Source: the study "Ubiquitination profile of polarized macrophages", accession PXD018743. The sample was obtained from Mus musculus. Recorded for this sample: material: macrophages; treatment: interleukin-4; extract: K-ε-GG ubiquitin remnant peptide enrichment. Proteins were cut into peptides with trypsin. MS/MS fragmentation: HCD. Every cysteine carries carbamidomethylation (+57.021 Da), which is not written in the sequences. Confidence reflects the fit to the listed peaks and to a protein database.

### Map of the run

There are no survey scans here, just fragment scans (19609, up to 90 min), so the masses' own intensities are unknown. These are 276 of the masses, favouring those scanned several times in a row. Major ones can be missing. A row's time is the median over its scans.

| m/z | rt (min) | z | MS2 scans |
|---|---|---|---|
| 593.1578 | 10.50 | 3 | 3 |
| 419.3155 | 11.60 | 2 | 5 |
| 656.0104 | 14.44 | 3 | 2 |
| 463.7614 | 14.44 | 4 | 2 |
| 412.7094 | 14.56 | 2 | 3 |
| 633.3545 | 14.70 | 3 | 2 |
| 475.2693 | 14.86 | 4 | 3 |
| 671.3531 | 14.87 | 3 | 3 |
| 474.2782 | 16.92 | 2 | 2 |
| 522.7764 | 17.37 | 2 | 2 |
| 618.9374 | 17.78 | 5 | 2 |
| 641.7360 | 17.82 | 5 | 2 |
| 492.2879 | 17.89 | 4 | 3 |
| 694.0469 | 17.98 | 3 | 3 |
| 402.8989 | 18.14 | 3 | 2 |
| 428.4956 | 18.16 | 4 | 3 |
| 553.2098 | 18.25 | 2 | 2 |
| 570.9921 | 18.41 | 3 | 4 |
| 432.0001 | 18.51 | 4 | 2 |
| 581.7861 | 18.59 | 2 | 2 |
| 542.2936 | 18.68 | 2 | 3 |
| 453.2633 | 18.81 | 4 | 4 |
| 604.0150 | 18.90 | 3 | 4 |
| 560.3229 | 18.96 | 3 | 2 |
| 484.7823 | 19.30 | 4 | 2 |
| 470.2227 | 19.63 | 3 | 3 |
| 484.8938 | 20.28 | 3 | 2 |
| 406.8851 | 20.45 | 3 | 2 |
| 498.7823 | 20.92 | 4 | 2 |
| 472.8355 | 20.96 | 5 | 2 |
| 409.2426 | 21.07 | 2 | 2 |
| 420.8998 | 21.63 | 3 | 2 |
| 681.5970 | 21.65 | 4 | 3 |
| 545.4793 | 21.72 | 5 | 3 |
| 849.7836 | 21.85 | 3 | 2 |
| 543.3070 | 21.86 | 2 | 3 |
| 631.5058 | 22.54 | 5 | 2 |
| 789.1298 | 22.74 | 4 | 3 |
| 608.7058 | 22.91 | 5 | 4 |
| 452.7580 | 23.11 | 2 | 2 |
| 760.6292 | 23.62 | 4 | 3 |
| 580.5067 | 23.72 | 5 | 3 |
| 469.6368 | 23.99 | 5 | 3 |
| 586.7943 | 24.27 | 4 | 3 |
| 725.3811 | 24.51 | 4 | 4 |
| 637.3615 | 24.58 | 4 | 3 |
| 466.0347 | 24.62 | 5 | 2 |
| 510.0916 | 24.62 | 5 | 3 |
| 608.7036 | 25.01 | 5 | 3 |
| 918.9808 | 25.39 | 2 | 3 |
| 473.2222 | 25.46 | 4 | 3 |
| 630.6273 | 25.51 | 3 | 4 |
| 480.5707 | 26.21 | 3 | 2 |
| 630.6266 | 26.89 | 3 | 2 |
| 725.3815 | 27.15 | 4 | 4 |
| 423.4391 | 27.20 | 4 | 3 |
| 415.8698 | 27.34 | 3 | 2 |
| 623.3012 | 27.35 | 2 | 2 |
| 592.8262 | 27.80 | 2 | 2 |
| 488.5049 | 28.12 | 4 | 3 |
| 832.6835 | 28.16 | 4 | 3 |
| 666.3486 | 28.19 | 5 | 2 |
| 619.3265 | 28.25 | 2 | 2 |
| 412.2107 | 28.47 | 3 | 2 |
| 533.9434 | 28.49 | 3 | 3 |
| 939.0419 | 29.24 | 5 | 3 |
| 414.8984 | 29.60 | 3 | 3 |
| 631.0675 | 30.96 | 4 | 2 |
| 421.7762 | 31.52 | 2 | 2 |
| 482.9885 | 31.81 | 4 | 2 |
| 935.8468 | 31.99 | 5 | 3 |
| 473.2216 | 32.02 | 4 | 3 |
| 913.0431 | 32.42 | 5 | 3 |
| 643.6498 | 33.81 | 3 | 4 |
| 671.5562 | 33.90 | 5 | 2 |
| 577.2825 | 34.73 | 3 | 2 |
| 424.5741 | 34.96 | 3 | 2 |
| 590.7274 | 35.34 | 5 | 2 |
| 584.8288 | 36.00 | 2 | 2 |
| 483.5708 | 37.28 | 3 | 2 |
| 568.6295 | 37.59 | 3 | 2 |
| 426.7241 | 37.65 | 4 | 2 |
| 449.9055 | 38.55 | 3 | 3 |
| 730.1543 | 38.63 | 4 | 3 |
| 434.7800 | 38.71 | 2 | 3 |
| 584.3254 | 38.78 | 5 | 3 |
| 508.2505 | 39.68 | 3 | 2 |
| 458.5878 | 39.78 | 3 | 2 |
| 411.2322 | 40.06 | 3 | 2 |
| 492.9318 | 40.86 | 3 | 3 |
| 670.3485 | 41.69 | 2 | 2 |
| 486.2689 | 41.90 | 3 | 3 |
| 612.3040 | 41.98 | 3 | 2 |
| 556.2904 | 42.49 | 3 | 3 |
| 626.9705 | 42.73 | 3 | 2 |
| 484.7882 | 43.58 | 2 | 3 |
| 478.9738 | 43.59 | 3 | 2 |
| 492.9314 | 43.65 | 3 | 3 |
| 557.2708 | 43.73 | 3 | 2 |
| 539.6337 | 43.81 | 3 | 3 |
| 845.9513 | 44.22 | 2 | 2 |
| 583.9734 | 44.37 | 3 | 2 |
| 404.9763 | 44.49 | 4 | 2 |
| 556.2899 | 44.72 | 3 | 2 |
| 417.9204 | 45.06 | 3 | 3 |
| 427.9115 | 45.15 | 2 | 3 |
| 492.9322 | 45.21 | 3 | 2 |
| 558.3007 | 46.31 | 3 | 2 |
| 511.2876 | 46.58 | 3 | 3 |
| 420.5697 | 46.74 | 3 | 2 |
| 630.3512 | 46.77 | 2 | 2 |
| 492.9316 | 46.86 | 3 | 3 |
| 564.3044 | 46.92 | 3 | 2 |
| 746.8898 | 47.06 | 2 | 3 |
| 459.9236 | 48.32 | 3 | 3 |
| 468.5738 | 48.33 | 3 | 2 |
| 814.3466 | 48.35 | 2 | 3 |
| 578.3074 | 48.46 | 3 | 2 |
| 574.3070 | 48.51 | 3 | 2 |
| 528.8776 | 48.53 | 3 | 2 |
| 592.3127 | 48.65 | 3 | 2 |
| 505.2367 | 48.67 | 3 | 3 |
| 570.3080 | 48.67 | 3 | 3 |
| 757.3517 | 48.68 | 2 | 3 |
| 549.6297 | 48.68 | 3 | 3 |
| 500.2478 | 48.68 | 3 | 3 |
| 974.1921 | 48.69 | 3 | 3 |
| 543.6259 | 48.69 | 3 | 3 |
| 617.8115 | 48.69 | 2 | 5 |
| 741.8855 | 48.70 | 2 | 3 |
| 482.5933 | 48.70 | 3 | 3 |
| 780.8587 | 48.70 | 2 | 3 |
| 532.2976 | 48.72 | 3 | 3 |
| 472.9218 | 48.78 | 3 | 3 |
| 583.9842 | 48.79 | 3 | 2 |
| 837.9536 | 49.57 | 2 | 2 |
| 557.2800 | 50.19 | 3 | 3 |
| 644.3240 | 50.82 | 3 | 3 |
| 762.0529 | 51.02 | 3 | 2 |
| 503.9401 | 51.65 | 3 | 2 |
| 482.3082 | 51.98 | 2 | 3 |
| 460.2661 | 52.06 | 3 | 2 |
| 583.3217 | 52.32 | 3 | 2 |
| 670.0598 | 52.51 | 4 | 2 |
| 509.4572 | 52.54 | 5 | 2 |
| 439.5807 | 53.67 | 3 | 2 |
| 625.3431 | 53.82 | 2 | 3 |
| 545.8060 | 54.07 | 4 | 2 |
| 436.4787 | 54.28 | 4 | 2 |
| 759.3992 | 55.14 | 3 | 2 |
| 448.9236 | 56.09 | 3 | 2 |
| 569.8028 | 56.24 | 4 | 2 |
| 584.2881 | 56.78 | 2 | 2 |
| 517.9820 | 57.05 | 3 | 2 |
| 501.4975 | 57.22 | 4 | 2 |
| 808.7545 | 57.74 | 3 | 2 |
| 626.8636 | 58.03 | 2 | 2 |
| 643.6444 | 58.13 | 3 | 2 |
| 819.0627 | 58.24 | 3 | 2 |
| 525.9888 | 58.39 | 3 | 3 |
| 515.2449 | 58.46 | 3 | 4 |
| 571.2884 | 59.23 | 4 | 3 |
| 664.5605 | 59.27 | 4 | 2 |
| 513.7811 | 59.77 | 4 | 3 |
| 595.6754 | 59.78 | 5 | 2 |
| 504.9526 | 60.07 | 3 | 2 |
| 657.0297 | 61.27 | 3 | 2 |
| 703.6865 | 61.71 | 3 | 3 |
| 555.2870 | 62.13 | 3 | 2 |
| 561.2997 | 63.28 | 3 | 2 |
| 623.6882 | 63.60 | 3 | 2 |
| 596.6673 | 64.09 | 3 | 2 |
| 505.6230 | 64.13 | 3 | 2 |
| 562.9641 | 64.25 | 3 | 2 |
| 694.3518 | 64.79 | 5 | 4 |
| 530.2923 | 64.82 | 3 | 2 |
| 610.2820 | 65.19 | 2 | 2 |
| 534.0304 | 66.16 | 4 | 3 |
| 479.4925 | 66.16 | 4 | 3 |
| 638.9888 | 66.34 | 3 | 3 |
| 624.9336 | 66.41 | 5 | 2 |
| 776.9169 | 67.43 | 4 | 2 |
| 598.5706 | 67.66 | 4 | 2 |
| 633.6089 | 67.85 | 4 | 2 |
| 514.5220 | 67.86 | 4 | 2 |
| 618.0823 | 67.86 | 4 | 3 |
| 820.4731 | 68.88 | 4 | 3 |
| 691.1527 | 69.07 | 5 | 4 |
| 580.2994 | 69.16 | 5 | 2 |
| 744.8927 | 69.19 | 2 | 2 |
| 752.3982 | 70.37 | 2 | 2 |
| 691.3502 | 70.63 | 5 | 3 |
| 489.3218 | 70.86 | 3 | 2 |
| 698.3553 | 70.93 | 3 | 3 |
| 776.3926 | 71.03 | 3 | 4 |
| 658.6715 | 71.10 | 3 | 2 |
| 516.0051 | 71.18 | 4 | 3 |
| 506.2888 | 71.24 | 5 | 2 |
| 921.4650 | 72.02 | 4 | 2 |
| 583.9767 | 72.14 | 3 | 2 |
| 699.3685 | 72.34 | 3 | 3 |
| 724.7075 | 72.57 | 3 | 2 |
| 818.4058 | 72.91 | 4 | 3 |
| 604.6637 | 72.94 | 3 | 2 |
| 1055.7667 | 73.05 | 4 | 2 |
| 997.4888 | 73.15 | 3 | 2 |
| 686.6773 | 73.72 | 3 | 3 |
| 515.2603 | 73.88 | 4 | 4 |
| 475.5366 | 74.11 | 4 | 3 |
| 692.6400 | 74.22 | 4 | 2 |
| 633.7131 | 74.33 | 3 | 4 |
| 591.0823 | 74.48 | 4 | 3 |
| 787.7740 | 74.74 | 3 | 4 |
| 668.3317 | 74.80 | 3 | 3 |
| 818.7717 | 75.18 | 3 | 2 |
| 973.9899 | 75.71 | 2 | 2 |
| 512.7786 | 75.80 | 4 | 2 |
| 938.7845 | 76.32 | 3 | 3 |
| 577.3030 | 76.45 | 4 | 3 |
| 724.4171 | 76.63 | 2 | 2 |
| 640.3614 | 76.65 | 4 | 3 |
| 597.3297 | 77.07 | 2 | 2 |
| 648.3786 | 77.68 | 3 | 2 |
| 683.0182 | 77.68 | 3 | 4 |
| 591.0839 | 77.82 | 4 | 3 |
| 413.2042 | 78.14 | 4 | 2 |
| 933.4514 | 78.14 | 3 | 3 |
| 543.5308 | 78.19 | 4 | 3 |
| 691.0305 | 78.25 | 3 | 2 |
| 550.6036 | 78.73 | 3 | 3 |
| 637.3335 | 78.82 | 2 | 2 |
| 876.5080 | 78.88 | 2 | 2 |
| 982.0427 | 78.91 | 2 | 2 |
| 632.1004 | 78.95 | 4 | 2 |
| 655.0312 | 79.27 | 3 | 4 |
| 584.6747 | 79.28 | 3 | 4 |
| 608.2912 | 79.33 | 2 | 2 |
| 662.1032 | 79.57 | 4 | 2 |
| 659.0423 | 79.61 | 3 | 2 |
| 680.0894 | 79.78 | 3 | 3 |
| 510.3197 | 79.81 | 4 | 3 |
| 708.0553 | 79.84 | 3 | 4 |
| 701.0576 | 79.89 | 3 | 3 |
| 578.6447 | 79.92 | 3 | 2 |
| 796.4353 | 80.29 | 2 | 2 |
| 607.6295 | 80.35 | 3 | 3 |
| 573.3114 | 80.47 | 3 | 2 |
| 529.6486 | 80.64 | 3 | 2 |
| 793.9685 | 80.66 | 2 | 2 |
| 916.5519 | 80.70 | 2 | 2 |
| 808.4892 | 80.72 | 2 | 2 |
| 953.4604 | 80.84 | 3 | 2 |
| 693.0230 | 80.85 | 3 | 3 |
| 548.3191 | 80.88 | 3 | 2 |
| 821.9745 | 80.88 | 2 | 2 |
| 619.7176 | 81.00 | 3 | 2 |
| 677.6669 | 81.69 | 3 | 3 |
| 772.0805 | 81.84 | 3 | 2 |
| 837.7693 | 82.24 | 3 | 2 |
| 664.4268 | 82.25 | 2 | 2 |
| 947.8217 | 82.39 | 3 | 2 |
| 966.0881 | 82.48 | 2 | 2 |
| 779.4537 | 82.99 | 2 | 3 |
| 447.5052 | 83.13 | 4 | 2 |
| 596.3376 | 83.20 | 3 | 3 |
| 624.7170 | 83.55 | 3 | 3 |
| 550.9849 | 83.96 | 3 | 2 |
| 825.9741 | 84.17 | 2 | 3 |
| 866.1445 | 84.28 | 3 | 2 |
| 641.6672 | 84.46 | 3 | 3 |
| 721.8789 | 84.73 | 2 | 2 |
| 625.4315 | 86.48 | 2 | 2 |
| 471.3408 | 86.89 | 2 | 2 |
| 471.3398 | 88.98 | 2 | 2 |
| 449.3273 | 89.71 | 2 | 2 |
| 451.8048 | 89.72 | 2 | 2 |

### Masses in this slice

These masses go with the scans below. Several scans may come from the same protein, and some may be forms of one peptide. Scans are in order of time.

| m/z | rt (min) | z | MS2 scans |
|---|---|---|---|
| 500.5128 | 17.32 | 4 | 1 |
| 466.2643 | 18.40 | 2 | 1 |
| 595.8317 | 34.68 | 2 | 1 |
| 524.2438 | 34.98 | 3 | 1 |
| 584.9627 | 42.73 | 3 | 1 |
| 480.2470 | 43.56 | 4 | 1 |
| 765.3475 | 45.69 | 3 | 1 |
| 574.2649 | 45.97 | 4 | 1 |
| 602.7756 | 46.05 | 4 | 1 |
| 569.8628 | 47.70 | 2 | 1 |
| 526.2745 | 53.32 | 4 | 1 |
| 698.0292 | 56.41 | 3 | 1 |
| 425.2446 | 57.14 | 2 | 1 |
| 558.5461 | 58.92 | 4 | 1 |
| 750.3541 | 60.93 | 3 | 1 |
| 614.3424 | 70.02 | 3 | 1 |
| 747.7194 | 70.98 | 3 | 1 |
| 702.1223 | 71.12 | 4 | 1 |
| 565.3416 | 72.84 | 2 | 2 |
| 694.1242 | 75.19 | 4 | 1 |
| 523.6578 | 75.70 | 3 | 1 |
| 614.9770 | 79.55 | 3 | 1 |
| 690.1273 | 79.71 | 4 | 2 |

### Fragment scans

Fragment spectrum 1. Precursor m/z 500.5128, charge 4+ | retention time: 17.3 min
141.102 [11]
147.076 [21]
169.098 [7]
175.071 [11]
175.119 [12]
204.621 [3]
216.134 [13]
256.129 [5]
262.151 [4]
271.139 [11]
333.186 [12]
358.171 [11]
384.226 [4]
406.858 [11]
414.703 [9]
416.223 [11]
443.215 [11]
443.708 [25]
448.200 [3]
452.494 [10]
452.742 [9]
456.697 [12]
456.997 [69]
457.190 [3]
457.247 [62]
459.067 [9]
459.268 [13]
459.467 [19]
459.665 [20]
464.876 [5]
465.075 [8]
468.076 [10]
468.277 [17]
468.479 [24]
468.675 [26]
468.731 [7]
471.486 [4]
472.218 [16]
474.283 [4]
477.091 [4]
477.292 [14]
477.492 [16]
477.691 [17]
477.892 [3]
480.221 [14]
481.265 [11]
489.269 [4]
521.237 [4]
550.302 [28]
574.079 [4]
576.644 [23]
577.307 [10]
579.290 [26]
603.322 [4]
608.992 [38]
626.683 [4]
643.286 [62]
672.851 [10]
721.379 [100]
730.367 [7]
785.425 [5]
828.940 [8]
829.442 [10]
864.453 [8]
Marked peaks: a2 = 147.076; b2 = 175.071; y1 = 175.119; internal SPA = 256.129; internal PASK = 384.226; y17^4 = 456.997; y17^4 isotope = 457.247; y9^2 = 550.302; y16^3 = 576.644; y17^3 = 608.992; y12^2 = 672.851; y13^2 = 721.379; y14^2 = 785.425; y15^2 = 828.940; y15^2 isotope = 829.442; y16^2 = 864.453
Proposed sequence: SSPASKPGSTPSRPSSAK[GG]R - fairly high

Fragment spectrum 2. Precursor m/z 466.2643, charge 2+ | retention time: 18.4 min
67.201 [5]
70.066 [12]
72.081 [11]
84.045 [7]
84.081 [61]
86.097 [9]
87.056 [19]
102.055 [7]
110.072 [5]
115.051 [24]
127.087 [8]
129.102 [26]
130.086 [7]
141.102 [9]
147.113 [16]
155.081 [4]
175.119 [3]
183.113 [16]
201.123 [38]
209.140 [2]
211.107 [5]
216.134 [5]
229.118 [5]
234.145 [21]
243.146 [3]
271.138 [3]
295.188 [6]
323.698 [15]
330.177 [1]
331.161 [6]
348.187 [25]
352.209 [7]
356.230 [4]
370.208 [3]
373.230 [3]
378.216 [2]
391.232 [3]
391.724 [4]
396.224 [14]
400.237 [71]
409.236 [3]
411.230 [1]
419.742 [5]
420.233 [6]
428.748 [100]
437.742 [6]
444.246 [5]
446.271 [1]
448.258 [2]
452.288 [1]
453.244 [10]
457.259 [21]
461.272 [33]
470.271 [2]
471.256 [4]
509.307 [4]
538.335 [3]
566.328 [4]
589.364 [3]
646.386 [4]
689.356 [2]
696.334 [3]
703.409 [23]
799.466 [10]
Marked peaks: V immonium = 72.081; E-H2O immonium = 84.045; K-NH3 immonium = 84.081; L/I immonium = 86.097; N immonium = 87.056; a1 = 102.055; y1-H2O = 129.102; y1-NH3 = 130.086; y1 = 147.113; a2 = 201.123; b2-H2O = 211.107; y2-H2O = 216.134; b2 = 229.118; y2 = 234.145; y3-H2O = 330.177; y3-NH3 = 331.161; y3 = 348.187; y5^2 = 352.209; y4-NH3 = 444.246; b3-H2O = 453.244; parent-H2O^2 = 457.259; y4 = 461.272; internal K[GG]LN = 470.271; b3 = 471.256; b4-H2O = 566.328; y5 = 703.409
Proposed sequence: EVK[GG]LNSK - fairly high

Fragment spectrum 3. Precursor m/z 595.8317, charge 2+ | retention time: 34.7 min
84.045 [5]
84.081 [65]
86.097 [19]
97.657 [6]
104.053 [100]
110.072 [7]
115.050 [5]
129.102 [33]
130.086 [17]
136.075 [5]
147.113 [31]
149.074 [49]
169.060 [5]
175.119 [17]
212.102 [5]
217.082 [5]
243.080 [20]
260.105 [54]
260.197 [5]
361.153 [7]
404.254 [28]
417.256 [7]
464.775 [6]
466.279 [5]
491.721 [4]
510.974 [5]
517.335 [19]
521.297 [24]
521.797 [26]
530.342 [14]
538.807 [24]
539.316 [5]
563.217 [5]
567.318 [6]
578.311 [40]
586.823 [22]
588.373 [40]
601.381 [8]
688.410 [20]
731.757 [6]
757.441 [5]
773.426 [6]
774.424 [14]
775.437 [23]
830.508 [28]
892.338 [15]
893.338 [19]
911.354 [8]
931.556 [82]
Marked peaks: Q-NH3 immonium = 84.045; K-NH3 immonium = 84.081; L/I immonium = 86.097; M immonium = 104.053; y1-H2O = 129.102; y1-NH3 = 130.086; y1 = 147.113; b2-NH3 = 243.080; b2 = 260.105; y2 = 260.197; b3 = 361.153; y4 = 404.254; y8^2 = 466.279; y5 = 517.335; y9-NH3^2 = 521.797; parent-H2O^2 = 586.823; y6 = 588.373; y7 = 830.508; y8 = 931.556
Proposed sequence: MQTK[GG]ALGSLK - high

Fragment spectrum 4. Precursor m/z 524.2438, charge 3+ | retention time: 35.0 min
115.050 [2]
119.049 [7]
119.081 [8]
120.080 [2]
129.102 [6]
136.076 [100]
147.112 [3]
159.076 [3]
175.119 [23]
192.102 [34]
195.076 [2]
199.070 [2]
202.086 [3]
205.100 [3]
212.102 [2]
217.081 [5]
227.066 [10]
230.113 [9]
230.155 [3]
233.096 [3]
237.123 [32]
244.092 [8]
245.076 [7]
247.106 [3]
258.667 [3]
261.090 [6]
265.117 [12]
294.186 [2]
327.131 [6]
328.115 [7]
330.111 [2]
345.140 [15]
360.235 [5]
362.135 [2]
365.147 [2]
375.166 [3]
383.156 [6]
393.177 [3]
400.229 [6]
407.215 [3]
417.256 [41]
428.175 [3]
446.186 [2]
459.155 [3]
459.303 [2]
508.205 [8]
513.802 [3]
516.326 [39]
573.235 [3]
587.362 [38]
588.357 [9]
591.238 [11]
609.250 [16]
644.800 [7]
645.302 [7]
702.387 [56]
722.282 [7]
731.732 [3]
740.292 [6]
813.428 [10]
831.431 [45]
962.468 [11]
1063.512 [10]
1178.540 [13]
Marked peaks: Y immonium = 136.076; y1 = 175.119; internal DT-H2O = 199.070; internal TM-CO = 205.100; internal TQ-H2O = 212.102; internal DT = 217.081; internal ED-H2O = 227.066; internal TQ = 230.113; internal TM = 233.096; a2 = 237.123; internal QD = 244.092; internal ED = 245.076; b2-H2O = 247.106; y3^2 = 258.667; internal ME = 261.090; b2 = 265.117; y4^2 = 294.186; internal TQD-H2O = 327.131; internal TQD = 345.140; internal TME = 362.135; b3-H2O = 375.166; b3 = 393.177; y2-NH3 = 400.229; y6-H2O^2 = 407.215; y2 = 417.256; internal TQDT = 446.186; b4 = 508.205; y3 = 516.326; y4 = 587.362; b5-H2O = 591.238; b5 = 609.250; y10-H2O^2 = 644.800; y10-H2O^2 isotope = 645.302; y5 = 702.387; b6-H2O = 722.282; b6 = 740.292; y6-H2O = 813.428; y6 = 831.431; y7 = 962.468; y8 = 1063.512; y9 = 1178.540
Proposed sequence: YTQDTMEDAVK[GG]R - high

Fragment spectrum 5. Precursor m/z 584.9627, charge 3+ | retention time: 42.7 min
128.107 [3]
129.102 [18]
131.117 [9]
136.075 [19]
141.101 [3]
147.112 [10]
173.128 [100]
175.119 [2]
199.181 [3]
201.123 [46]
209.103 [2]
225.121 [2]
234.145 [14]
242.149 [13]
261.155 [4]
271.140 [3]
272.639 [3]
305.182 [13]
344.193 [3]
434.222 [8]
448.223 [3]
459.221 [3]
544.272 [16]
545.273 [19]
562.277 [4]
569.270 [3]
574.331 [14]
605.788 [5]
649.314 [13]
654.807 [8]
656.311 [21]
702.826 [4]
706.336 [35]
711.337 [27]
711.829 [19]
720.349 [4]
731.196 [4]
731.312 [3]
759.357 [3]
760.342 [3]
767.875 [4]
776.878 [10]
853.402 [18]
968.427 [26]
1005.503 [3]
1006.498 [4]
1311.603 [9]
Marked peaks: y1-H2O = 129.102; y1 = 147.112; a2 = 173.128; b2 = 201.123; y4-NH3^2 = 209.103; y2 = 234.145; internal IQ = 242.149; y5-H2O^2 = 272.639; y3 = 305.182; internal TK[GG] = 344.193; y4 = 434.222; internal TK[GG]D = 459.221; y5-H2O = 544.272; y5 = 562.277; y10^2 = 605.788; y6 = 649.314; y11^2 = 656.311; y7 = 706.336; y12-H2O^2 = 711.337; y12-NH3^2 = 711.829; y12^2 = 720.349; y13-H2O^2 = 767.875; y13^2 = 776.878; y8 = 853.402; y9 = 968.427; y11 = 1311.603
Proposed sequence: SLIQTK[GG]DFGSQEASK - high

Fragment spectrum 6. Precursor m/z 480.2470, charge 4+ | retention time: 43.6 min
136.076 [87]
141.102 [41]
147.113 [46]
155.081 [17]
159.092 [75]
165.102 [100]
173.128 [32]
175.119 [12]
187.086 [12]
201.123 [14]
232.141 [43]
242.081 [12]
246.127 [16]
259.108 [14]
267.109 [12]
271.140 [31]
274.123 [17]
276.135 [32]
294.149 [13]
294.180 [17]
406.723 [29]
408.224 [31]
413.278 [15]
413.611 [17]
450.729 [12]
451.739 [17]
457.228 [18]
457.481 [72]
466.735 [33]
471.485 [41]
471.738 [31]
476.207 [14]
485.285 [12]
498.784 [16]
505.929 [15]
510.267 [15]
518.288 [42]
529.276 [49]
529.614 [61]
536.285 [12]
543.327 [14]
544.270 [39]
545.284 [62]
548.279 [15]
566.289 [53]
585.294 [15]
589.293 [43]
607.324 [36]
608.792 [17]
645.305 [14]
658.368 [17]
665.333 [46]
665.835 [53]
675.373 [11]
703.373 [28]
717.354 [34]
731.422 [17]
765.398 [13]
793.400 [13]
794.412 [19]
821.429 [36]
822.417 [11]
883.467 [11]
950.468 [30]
Marked peaks: Y immonium = 136.076; y1 = 147.113; b2-NH3 = 259.108; b2 = 276.135; y2 = 294.180; y3 = 408.224; y7-H2O^2 = 466.735; y8^2 = 544.270; y4 = 545.284; y12^3 = 548.279; y9^2 = 608.792; y5 = 658.368; y10^2 = 665.333; y10^2 isotope = 665.835; y6 = 821.429; y7 = 950.468
Proposed sequence: FQAK[GG]LEHEYIHNFK - high

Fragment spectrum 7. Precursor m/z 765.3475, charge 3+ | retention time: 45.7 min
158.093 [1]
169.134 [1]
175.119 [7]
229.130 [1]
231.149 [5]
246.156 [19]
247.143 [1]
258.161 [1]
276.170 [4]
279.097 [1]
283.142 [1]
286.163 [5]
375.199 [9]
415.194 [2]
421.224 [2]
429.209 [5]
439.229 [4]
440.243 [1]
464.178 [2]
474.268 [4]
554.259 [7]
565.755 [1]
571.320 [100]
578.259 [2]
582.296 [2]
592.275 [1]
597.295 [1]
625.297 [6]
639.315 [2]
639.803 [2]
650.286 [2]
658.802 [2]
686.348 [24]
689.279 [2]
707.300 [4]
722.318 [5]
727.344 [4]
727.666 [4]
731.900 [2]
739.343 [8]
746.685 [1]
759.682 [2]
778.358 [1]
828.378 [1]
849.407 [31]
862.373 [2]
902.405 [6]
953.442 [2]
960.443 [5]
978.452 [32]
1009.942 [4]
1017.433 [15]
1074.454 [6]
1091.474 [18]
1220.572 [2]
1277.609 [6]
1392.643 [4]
Marked peaks: y1-NH3 = 158.093; y1 = 175.119; y2-NH3 = 229.130; y2 = 246.156; b2-H2O = 258.161; b2 = 276.170; internal YD = 279.097; y5^2 = 286.163; y3 = 375.199; internal DGK[GG] = 415.194; b3-H2O = 421.224; internal GK[GG]E = 429.209; b3 = 439.229; internal YDAN = 464.178; y4 = 474.268; b4 = 554.259; y5 = 571.320; internal YDGK[GG] = 578.259; internal GK[GG]EY = 592.275; b5 = 625.297; y10^2 = 639.315; b10-NH3^2 = 650.286; b10^2 = 658.802; y6 = 686.348; b6-NH3 = 722.318; b6 = 739.343; parent-NH3^3 = 759.682; y12^2 = 778.358; y7 = 849.407; b13^2 = 862.373; b7 = 902.405; y8 = 978.452; y16^2 = 1009.942; b8 = 1017.433; b9 = 1074.454; y10 = 1277.609; y11 = 1392.643
Proposed sequence: KFYDANYDGK[GG]EYDPVEAR - high

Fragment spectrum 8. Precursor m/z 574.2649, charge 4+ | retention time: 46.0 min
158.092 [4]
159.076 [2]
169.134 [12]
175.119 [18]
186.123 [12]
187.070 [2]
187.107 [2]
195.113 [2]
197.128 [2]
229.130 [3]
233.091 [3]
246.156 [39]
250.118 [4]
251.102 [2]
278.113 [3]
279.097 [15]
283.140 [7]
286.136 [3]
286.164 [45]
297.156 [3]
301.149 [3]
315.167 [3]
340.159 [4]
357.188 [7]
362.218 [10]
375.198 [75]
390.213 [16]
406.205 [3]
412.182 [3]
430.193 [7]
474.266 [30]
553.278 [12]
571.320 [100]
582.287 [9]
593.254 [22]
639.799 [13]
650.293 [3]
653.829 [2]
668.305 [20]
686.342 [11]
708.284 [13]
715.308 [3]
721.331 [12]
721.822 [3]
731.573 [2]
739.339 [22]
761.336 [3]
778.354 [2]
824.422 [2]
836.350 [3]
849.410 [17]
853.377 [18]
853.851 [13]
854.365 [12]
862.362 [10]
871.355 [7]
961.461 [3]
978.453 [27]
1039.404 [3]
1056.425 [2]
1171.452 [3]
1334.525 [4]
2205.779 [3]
Same neutral mass as scan 7, at another charge and at about the same time. A modification may sit on another residue here, which would move the fragments between the two sites. Recurring here: that scan's y2, y3, y4, y5, y5^2, y6, y7 and y8.
Marked peaks: y1-NH3 = 158.092; internal DA-CO = 159.076; internal PV-CO = 169.134; y1 = 175.119; internal GK = 186.123; internal DA = 187.070; internal PV = 197.128; y2-NH3 = 229.130; y2 = 246.156; internal NY-CO = 250.118; internal YD-CO = 251.102; internal NY = 278.113; internal YD = 279.097; y5^2 = 286.164; internal GKE-H2O = 297.156; internal DGK = 301.149; internal GKE = 315.167; y3-H2O = 357.188; a2 = 362.218; y3 = 375.198; b2 = 390.213; internal DGKE = 430.193; y4 = 474.266; b3 = 553.278; y5 = 571.320; y10^2 = 582.287; y11^2 = 639.799; b4-H2O = 650.293; b4 = 668.305; y6 = 686.342; y12^2 = 721.331; b5 = 739.339; y13^2 = 778.354; b6-NH3 = 836.350; y7 = 849.410; b6 = 853.377; b13-NH3^2 = 853.851; b13^2 = 862.362; y8 = 978.453
Proposed sequence: K[GG]FYDANYDGKEYDPVEAR - high

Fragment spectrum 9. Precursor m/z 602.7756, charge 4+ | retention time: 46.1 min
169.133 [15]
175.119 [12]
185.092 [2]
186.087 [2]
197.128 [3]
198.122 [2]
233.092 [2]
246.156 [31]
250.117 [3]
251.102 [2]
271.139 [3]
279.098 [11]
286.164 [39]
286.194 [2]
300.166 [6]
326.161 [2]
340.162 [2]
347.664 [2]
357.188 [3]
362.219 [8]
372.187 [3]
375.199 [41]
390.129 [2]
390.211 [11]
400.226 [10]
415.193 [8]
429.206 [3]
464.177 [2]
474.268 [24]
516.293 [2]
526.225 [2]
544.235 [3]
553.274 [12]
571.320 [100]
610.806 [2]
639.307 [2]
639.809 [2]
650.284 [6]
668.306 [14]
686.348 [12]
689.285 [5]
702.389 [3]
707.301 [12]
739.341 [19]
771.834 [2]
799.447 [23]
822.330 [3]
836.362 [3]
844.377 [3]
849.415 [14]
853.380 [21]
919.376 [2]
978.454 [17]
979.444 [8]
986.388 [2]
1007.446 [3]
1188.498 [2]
Relative to scan 8, this peptide measures about 114.04 Da heavier. Recurring here: that scan's y2, y3, y4, y5, y5^2, y6, y7 and y8. Moved by the same mass, divided by the ion's charge: scan 8's b13^2 to 919.376, y10^2 to 639.307.
Marked peaks: internal PV-CO = 169.133; y1 = 175.119; internal AN = 186.087; internal PV = 197.128; y2 = 246.156; internal YD-CO = 251.102; internal YD = 279.098; y5^2 = 286.164; internal GK[GG] = 300.166; y3-H2O = 357.188; a2 = 362.219; internal K[GG]E = 372.187; y3 = 375.199; b2 = 390.211; internal DGK[GG] = 415.193; internal GK[GG]E = 429.206; internal YDAN = 464.177; y4 = 474.268; internal DGK[GG]E = 544.235; b3 = 553.274; y5 = 571.320; y9^2 = 610.806; y10^2 = 639.307; y10^2 isotope = 639.809; b4 = 668.306; y6 = 686.348; b10-NH3^2 = 707.301; b5 = 739.341; b11-NH3^2 = 771.834; b6-NH3 = 836.362; y7 = 849.415; b6 = 853.380; b13^2 = 919.376; y8 = 978.454; b9 = 1188.498
Proposed sequence: K[GG]FYDANYDGK[GG]EYDPVEAR - fairly high

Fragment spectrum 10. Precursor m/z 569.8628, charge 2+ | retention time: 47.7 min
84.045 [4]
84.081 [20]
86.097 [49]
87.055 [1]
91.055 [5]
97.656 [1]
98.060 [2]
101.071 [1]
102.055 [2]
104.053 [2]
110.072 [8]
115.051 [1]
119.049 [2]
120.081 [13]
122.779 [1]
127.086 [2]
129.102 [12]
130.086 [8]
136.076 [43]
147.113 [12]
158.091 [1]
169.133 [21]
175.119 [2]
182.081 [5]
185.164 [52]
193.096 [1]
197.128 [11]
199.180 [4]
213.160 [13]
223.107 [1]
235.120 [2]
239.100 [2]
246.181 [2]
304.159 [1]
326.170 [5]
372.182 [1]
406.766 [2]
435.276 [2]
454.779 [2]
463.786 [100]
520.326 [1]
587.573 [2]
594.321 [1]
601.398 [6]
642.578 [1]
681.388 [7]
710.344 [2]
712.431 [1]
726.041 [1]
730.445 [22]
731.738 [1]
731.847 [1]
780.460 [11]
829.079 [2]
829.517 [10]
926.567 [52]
Marked peaks: E-H2O immonium = 84.045; K-NH3 immonium = 84.081; L/I immonium = 86.097; E immonium = 102.055; y1-H2O = 129.102; y1-NH3 = 130.086; y1 = 147.113; internal PV-CO = 169.133; a2 = 185.164; internal PV = 197.128; b2 = 213.160; y2 = 246.181; internal PVE = 326.170; y7-H2O^2 = 454.779; y7^2 = 463.786; y8^2 = 520.326; y4 = 601.398; internal PVEK[GG]L = 681.388; y5-H2O = 712.431; y5 = 730.445; b6 = 780.460; y6 = 829.517; y7 = 926.567
Proposed sequence: VIPVEK[GG]LVK - high

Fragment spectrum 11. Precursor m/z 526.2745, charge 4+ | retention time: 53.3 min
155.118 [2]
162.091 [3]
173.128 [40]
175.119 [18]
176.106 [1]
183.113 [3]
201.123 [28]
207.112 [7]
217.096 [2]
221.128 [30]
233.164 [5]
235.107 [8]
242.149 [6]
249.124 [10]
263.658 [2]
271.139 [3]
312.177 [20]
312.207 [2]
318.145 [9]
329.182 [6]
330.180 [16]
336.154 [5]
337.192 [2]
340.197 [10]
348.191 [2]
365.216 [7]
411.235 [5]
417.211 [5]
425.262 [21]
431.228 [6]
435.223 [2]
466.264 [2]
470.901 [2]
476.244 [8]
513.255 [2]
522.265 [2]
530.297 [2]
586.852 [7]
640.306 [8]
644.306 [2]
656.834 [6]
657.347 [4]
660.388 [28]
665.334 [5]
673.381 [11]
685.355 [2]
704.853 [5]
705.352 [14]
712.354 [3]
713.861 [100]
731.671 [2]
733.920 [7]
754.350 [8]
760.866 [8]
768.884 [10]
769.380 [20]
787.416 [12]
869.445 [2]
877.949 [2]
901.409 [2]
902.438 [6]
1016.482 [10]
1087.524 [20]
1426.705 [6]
Marked peaks: a2 = 173.128; y1 = 175.119; y4^3 = 176.106; b2-H2O = 183.113; b2 = 201.123; internal FS-CO = 207.112; internal FS-H2O = 217.096; internal TF-CO = 221.128; internal FS = 235.107; internal LQ = 242.149; internal TF = 249.124; y4^2 = 263.658; y2 = 312.177; internal TFS-H2O = 318.145; internal SLQ = 329.182; b3-H2O = 330.180; internal TFS = 336.154; y5^2 = 337.192; internal PK[GG] = 340.197; b3 = 348.191; internal PK[GG]A = 411.235; b4-H2O = 417.211; y3 = 425.262; b4 = 435.223; y11^3 = 476.244; b5-H2O = 530.297; internal PK[GG]AND = 640.306; y10^2 = 665.334; y5 = 673.381; y11-H2O^2 = 704.853; y11-NH3^2 = 705.352; y11^2 = 713.861; internal PK[GG]ANDN = 754.350; y12-H2O^2 = 768.884; y12-NH3^2 = 769.380; y6 = 787.416; y14^2 = 877.949; y7 = 902.438; y8 = 1016.482; y9 = 1087.524; y11 = 1426.705
Proposed sequence: VTFSLQPK[GG]ANDNFTIHR - high

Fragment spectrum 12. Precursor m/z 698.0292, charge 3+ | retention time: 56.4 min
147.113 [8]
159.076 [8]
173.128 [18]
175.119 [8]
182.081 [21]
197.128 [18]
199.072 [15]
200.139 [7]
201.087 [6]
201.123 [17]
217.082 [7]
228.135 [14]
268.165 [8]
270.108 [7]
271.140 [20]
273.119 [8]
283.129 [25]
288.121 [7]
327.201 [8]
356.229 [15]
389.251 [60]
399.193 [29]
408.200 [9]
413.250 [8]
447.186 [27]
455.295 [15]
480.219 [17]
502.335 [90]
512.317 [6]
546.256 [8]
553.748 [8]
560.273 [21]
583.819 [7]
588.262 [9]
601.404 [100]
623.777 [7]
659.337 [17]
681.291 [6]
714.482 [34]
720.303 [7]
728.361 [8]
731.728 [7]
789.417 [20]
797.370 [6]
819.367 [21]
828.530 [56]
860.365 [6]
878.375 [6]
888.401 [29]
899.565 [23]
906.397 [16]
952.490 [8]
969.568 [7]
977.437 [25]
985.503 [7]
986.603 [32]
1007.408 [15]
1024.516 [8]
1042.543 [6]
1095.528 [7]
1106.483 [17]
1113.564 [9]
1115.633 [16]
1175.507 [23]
Marked peaks: y1 = 147.113; internal SA = 159.076; b2 = 197.128; internal ES-H2O = 199.072; internal NL-CO = 200.139; internal AE = 201.087; internal ES = 217.082; internal NL = 228.135; b3 = 268.165; internal SAE-H2O = 270.108; internal SAN = 273.119; internal SAE = 288.121; internal NLV = 327.201; internal LK[GG] = 356.229; y2 = 389.251; internal PAYD = 447.186; internal VLK[GG] = 455.295; y3 = 502.335; b5 = 546.256; internal PAYDL = 560.273; y4 = 601.404; b6 = 659.337; y5 = 714.482; internal PAYDLC = 720.303; b7 = 819.367; y6 = 828.530; b8-H2O = 888.401; y7 = 899.565; b8 = 906.397; y8-NH3 = 969.568; b9 = 977.437; y8 = 986.603; b10 = 1106.483; y9 = 1115.633; b11-H2O = 1175.507
Proposed sequence: VPAYDLCSAESANLVLK[GG]K - high

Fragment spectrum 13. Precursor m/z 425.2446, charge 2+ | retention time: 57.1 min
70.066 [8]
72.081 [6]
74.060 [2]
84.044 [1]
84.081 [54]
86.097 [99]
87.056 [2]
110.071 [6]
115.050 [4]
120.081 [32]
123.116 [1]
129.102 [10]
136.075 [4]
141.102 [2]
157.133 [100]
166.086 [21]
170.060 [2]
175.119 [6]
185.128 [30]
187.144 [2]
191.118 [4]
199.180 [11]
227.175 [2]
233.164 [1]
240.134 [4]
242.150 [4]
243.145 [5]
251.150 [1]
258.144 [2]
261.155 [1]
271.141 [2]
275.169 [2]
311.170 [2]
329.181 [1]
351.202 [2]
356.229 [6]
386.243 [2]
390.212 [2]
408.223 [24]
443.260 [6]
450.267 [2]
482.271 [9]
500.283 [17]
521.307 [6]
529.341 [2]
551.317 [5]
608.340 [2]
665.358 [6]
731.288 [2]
Marked peaks: L/I immonium = 86.097; F immonium = 120.081; a2 = 157.133; y1 = 166.086; b2 = 185.128; internal LGS-H2O = 240.134; b3 = 242.150; internal LGS = 258.144; b4-H2O = 311.170; b4 = 329.181; internal LK[GG] = 356.229; y2-H2O = 390.212; y2 = 408.223; internal SLK[GG] = 443.260; internal GSLK[GG] = 500.283; y3 = 521.307; y4 = 608.340; y5 = 665.358
Proposed sequence: ALGSLK[GG]F - high

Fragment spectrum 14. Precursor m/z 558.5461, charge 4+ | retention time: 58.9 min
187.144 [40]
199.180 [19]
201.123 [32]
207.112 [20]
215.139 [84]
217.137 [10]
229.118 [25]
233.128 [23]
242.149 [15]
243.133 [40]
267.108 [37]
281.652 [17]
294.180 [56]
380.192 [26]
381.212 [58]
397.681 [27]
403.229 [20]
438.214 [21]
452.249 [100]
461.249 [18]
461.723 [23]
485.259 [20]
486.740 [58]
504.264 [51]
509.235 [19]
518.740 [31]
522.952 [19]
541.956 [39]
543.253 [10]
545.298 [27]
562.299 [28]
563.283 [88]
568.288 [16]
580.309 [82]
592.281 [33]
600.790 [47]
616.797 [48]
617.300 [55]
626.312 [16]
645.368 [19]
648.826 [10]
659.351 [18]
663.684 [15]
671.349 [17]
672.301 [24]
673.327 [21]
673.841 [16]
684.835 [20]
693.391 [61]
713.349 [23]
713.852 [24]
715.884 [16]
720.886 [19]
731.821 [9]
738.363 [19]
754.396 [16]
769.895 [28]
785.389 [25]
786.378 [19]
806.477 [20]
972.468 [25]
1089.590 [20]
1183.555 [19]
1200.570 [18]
Marked peaks: a2 = 215.139; internal LQ = 242.149; b2 = 243.133; internal EH = 267.108; y5-H2O^2 = 281.652; y2 = 294.180; b3 = 380.192; y3 = 381.212; y4 = 452.249; b7^2 = 461.723; b4 = 509.235; b8^2 = 518.740; internal HEYI = 543.253; y5-H2O = 562.299; y5-NH3 = 563.283; y5 = 580.309; b9^2 = 592.281; y15^3 = 663.684; b5 = 672.301; y6 = 693.391; b10^2 = 713.349; b10^2 isotope = 713.852; b11^2 = 769.895; b6 = 785.389; y7 = 806.477; b9 = 1183.555
Proposed sequence: LEHEYIHNFK[GG]LLQASFK - high

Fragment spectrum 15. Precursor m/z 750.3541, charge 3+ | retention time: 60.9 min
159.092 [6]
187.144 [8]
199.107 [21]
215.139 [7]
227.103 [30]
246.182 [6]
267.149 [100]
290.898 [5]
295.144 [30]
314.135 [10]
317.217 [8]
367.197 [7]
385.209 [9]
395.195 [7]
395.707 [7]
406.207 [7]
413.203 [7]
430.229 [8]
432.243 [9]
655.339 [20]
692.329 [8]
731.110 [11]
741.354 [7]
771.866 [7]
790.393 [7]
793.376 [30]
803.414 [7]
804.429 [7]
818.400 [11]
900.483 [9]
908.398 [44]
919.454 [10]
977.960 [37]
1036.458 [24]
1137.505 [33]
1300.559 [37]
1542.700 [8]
Marked peaks: internal PE-CO = 199.107; internal PE = 227.103; y2 = 246.182; a2 = 267.149; b2 = 295.144; internal PES = 314.135; y3 = 317.217; internal K[GG]Y = 406.207; internal PESV = 413.203; y4 = 432.243; internal PESVK[GG] = 655.339; y6 = 692.329; y12^2 = 771.866; y7 = 793.376; internal PESVK[GG]Y = 818.400; y8 = 908.398; y16^2 = 977.960; y9 = 1036.458; y10 = 1137.505; y11 = 1300.559; y12 = 1542.700
Proposed sequence: FFPESVK[GG]YTQDTMEDAVK - high

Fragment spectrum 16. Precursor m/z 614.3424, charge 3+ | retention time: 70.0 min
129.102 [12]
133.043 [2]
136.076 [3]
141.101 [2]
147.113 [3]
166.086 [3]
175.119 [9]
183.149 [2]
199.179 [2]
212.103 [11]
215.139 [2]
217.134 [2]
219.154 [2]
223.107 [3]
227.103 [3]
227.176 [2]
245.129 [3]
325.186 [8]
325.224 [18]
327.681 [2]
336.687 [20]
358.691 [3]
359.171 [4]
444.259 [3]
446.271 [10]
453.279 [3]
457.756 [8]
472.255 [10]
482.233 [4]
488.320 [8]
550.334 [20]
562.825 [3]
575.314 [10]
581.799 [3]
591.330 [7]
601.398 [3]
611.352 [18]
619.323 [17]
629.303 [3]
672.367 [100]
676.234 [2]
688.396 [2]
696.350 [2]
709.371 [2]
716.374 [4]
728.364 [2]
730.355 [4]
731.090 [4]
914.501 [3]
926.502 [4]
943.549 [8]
Marked peaks: none
Proposed sequence: no confident match

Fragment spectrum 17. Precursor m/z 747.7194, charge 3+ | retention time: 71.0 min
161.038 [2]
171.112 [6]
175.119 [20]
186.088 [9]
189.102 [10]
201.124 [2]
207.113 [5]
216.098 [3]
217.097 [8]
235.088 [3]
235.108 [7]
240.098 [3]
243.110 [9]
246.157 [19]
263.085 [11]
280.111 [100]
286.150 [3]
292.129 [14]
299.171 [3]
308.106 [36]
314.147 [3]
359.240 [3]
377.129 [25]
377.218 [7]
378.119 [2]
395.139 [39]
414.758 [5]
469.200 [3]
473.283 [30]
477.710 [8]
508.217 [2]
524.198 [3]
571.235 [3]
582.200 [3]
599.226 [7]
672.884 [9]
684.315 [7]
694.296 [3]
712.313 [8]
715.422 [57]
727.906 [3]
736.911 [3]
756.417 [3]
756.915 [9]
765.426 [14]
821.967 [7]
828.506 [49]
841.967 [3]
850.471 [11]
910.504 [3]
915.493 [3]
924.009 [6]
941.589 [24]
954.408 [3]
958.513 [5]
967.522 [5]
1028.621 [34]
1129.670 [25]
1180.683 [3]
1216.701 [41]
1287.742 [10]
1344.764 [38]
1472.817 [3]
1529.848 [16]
Marked peaks: internal GI = 171.112; y1 = 175.119; internal GQ = 186.088; internal SL = 201.124; internal FS-CO = 207.113; internal GAS = 216.098; internal FS-H2O = 217.097; internal FS = 235.108; internal GQG = 243.110; y2 = 246.157; a2 = 280.111; internal SFG = 292.129; internal IGQ = 299.171; b2 = 308.106; internal GQGA = 314.147; y3 = 359.240; b3-H2O = 377.129; b3 = 395.139; y6^2 = 414.758; y4 = 473.283; b4-H2O = 524.198; a5 = 571.235; b5 = 599.226; y12^2 = 672.884; a6 = 684.315; b6-H2O = 694.296; b6 = 712.313; y5 = 715.422; y13-H2O^2 = 727.906; y13^2 = 736.911; y14-H2O^2 = 756.417; y14-NH3^2 = 756.915; y14^2 = 765.426; y15^2 = 821.967; y6 = 828.506; y16-NH3^2 = 841.967; y16^2 = 850.471; y17-NH3^2 = 915.493; y17^2 = 924.009; y7 = 941.589; b9 = 954.408; y18-H2O^2 = 958.513; y18^2 = 967.522; y8 = 1028.621; y9 = 1129.670; y10 = 1216.701; y11 = 1287.742; y12 = 1344.764; y13 = 1472.817; y14 = 1529.848
Proposed sequence: CFSFGIGQGASTSLIK[GG]NIAR - high

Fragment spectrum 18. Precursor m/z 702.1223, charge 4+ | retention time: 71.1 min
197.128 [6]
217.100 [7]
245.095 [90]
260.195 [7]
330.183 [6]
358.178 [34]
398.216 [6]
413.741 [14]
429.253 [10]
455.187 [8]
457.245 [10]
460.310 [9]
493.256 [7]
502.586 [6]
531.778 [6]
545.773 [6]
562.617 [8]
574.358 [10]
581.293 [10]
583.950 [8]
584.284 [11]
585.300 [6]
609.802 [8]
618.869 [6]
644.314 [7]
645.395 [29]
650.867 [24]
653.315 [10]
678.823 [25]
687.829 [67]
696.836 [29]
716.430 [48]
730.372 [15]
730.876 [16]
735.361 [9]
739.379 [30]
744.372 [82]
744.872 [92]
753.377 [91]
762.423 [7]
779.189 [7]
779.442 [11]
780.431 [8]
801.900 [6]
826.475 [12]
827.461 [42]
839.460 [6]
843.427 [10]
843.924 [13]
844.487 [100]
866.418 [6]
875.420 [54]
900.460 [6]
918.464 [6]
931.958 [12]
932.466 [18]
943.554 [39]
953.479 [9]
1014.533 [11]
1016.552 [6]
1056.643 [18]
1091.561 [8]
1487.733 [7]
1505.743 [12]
Marked peaks: internal PM[Oxidation]-CO = 217.100; internal PM[Oxidation] = 245.095; y2 = 260.195; internal IPM[Oxidation] = 358.178; y8-H2O^2 = 413.741; internal PM[Oxidation]LV = 457.245; y4 = 460.310; b14^3 = 502.586; b9^2 = 545.773; y5 = 574.358; b10^2 = 581.293; b16^3 = 583.950; b16^3 isotope = 584.284; internal PM[Oxidation]LVQ = 585.300; b11^2 = 609.802; y12-CH4SO^2 = 618.869; b12-H2O^2 = 644.314; y6 = 645.395; y12^2 = 650.867; b12^2 = 653.315; b13-H2O^2 = 687.829; b13^2 = 696.836; y7 = 716.430; b14-H2O^2 = 744.372; b14-NH3^2 = 744.872; b14^2 = 753.377; b15^2 = 801.900; y8-H2O = 826.475; y8-NH3 = 827.461; y8 = 844.487; b16-H2O^2 = 866.418; b16^2 = 875.420; b17^2 = 931.958; b17^2 isotope = 932.466; y9 = 943.554; b8 = 953.479; y10 = 1056.643; b14-H2O = 1487.733; b14 = 1505.743
Proposed sequence: KAVAW[Dioxidation]LHDHAGSSIPM[Oxidation]LVQAANSLLK - medium

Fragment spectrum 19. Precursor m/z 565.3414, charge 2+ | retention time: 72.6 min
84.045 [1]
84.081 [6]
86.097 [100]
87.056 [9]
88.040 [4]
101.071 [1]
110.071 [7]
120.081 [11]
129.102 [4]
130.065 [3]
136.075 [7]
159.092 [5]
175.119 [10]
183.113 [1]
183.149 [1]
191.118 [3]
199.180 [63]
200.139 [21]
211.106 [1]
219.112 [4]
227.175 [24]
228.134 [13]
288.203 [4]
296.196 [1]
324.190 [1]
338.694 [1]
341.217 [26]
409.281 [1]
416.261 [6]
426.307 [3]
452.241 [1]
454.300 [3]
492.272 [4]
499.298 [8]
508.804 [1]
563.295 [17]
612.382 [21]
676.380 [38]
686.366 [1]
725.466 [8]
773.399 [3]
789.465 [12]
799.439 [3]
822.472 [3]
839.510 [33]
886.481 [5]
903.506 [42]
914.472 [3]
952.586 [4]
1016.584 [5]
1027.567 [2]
Marked peaks: Q-NH3 immonium = 84.045; L/I immonium = 86.097; N immonium = 87.056; Q immonium = 101.071; y1 = 175.119; a2 = 199.180; internal LN-CO = 200.139; b2 = 227.175; internal LN = 228.134; y2 = 288.203; b3-NH3 = 324.190; y5^2 = 338.694; b3 = 341.217; y3 = 416.261; a4 = 426.307; b4 = 454.300; y4-CH4SO = 499.298; y8^2 = 508.804; y4 = 563.295; y5-CH4SO = 612.382; y5 = 676.380; y6-CH4SO = 725.466; y6 = 789.465; y7-CH4SO = 839.510; y7-NH3 = 886.481; y7 = 903.506; y8-CH4SO = 952.586; y8 = 1016.584
Proposed sequence: LLNILM[Oxidation]QLR - high

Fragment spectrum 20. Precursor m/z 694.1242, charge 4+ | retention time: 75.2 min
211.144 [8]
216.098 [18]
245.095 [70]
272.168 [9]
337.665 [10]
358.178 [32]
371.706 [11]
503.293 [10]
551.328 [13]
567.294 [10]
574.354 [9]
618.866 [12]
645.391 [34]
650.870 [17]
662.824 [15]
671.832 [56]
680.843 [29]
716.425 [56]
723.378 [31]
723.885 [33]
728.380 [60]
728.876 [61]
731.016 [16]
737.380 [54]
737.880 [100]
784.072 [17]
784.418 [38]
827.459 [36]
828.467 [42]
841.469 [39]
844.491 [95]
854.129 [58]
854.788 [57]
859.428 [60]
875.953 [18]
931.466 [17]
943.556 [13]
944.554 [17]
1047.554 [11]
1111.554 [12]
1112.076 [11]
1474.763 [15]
Marked peaks: internal IP = 211.144; internal AGS = 216.098; internal PM[Oxidation] = 245.095; internal IPM[Oxidation] = 358.178; y5 = 574.354; y12-CH4SO^2 = 618.866; y6 = 645.391; y12^2 = 650.870; b13-H2O^2 = 671.832; b13^2 = 680.843; y7 = 716.425; b14-H2O^2 = 728.380; b14-NH3^2 = 728.876; b14^2 = 737.380; y8-NH3 = 827.459; y8 = 844.491; b16^2 = 859.428; y9 = 943.556
Proposed sequence: KAVAWLHDHAGSSIPM[Oxidation]LVQAANSLLK - fairly high

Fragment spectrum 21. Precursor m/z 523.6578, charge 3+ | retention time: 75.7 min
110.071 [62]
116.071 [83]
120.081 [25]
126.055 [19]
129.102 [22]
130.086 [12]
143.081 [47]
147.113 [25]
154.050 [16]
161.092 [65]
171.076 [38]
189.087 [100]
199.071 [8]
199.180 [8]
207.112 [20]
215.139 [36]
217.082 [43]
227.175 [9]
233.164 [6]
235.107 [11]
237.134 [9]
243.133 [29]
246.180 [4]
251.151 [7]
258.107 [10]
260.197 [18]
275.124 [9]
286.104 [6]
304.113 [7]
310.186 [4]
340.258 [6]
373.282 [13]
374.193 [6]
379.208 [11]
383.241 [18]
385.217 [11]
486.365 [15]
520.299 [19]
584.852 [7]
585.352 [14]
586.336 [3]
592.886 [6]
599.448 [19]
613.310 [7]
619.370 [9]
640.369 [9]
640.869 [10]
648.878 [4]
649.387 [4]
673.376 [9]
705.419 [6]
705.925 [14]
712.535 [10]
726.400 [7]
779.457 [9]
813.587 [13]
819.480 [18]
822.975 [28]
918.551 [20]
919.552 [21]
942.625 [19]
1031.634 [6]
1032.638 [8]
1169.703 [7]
Marked peaks: y1-H2O = 129.102; y1-NH3 = 130.086; y1 = 147.113; a2 = 215.139; b2 = 243.133; y2 = 260.197; y3 = 373.282; y4 = 486.365; y9^2 = 592.886; y5 = 599.448; y6 = 712.535; y7 = 813.587; y8 = 942.625
Proposed sequence: IEAAK[GG]ETLLLLLK - high

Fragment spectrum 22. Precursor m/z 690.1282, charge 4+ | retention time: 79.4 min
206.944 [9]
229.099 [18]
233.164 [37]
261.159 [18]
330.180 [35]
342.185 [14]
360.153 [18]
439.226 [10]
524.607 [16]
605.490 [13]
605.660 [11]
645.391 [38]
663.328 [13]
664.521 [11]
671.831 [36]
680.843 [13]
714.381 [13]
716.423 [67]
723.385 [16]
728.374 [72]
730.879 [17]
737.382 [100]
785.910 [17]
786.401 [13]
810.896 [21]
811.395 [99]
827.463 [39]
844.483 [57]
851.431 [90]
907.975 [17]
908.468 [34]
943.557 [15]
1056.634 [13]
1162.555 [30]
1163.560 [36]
Against scan 20, the neutral mass is about 15.98 Da lighter. Recurring here: that scan's b13^2, b14^2, y6, y7, y8 and y9. Moved by the same mass, divided by the ion's charge: scan 20's b16^2 to 851.431.
Marked peaks: internal PM = 229.099; internal IPM = 342.185; b17^3 = 605.660; y6 = 645.391; b13-H2O^2 = 671.831; b13^2 = 680.843; y7 = 716.423; b14-H2O^2 = 728.374; b14^2 = 737.382; b15^2 = 785.910; y8-NH3 = 827.463; y8 = 844.483; b16^2 = 851.431; b17^2 = 907.975; y9 = 943.557; y10 = 1056.634
Proposed sequence: KAVAWLHDHAGSSIPMLVQAANSLLK - fairly high

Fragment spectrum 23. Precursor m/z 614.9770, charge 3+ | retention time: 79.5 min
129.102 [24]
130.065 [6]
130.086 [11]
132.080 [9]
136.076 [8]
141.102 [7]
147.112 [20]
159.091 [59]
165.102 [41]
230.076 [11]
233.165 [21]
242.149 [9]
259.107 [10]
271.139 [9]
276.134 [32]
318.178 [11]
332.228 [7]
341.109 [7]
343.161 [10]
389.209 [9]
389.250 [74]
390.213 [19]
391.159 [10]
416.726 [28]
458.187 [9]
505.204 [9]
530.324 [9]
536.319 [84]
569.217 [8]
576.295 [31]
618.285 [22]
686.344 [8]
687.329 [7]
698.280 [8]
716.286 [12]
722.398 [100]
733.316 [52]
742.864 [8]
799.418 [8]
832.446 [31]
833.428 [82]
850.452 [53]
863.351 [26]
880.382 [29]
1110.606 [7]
Marked peaks: y1-H2O = 129.102; y1-NH3 = 130.086; y1 = 147.112; W immonium = 159.091; internal DN = 230.076; internal IQ = 242.149; b2-NH3 = 259.107; b2 = 276.134; internal DNL = 343.161; y2 = 389.250; internal FK[GG] = 390.213; b3 = 391.159; internal DNLD = 458.187; b4 = 505.204; y3 = 536.319; internal WFK[GG] = 576.295; b5 = 618.285; b6-NH3 = 716.286; y4 = 722.398; b6 = 733.316; y5-NH3 = 833.428; y5 = 850.452; b7-NH3 = 863.351; b7 = 880.382; y7 = 1110.606
Proposed sequence: FQDNLDFIQWFK[GG]K - high

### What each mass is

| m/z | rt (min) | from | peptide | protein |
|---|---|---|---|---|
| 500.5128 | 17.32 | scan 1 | SSPASKPGSTPSRPSSAK[GG]R | Mapre2 |
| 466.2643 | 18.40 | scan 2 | EVK[GG]LNSK | Vwa5a |
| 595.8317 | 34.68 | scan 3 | MQTK[GG]ALGSLK | Vwa5a |
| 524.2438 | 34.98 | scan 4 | YTQDTMEDAVK[GG]R | Vwa5a |
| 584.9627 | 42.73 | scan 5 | SLIQTK[GG]DFGSQEASK | Vwa5a |
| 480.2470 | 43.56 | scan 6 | FQAK[GG]LEHEYIHNFK | Mapre2 (or a close relative) |
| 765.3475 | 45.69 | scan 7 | KFYDANYDGK[GG]EYDPVEAR | Mapre2 |
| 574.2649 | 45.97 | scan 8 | K[GG]FYDANYDGKEYDPVEAR | Mapre2 |
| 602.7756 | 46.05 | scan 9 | K[GG]FYDANYDGK[GG]EYDPVEAR | Mapre2 |
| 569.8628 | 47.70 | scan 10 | VIPVEK[GG]LVK | Mapre2 |
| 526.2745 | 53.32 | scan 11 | VTFSLQPK[GG]ANDNFTIHR | Vwa5a |
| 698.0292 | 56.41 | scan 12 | VPAYDLCSAESANLVLK[GG]K | Vwa5a |
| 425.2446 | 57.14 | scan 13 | ALGSLK[GG]F | Vwa5a |
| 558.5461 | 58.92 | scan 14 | LEHEYIHNFK[GG]LLQASFK | Mapre2 |
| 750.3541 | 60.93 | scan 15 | FFPESVK[GG]YTQDTMEDAVK | Vwa5a |
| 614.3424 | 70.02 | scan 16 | no label | - |
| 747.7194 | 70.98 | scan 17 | CFSFGIGQGASTSLIK[GG]NIAR | Vwa5a |
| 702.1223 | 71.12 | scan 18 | KAVAW[Dioxidation]LHDHAGSSIPM[Oxidation]LVQAANSLLK (uncertain) | Vwa5a, if the peptide is right |
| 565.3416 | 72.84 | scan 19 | LLNILM[Oxidation]QLR | Smarca5 (or a close relative) |
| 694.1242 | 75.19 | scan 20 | KAVAWLHDHAGSSIPM[Oxidation]LVQAANSLLK | Vwa5a |
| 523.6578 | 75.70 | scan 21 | IEAAK[GG]ETLLLLLK | Vwa5a |
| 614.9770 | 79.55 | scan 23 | FQDNLDFIQWFK[GG]K | Mapre2 |
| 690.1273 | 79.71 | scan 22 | KAVAWLHDHAGSSIPMLVQAANSLLK | Vwa5a |

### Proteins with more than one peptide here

- Scans 1, 6, 7, 8, 9, 10, 14 and 23: 6 peptides of Microtubule-associated protein RP/EB family member 2 (Mapre2, Q8R001). These scans cover residues 105-125, 132-140, 143-172 and 207-225 of its 326 residues. 1 of the peptides could also come from a close relative.
- Scans 2, 3, 4, 5, 11, 12, 13, 15, 17, 20, 21 and 22: 11 peptides of von Willebrand factor A domain-containing protein 5A (Vwa5a, Q99KC8). These scans cover residues 306-318, 338-356, 406-412, 416-435, 450-460, 531-547, 552-566, 639-656 and 758-783 of its 793 residues. Scan 18 may belong here too.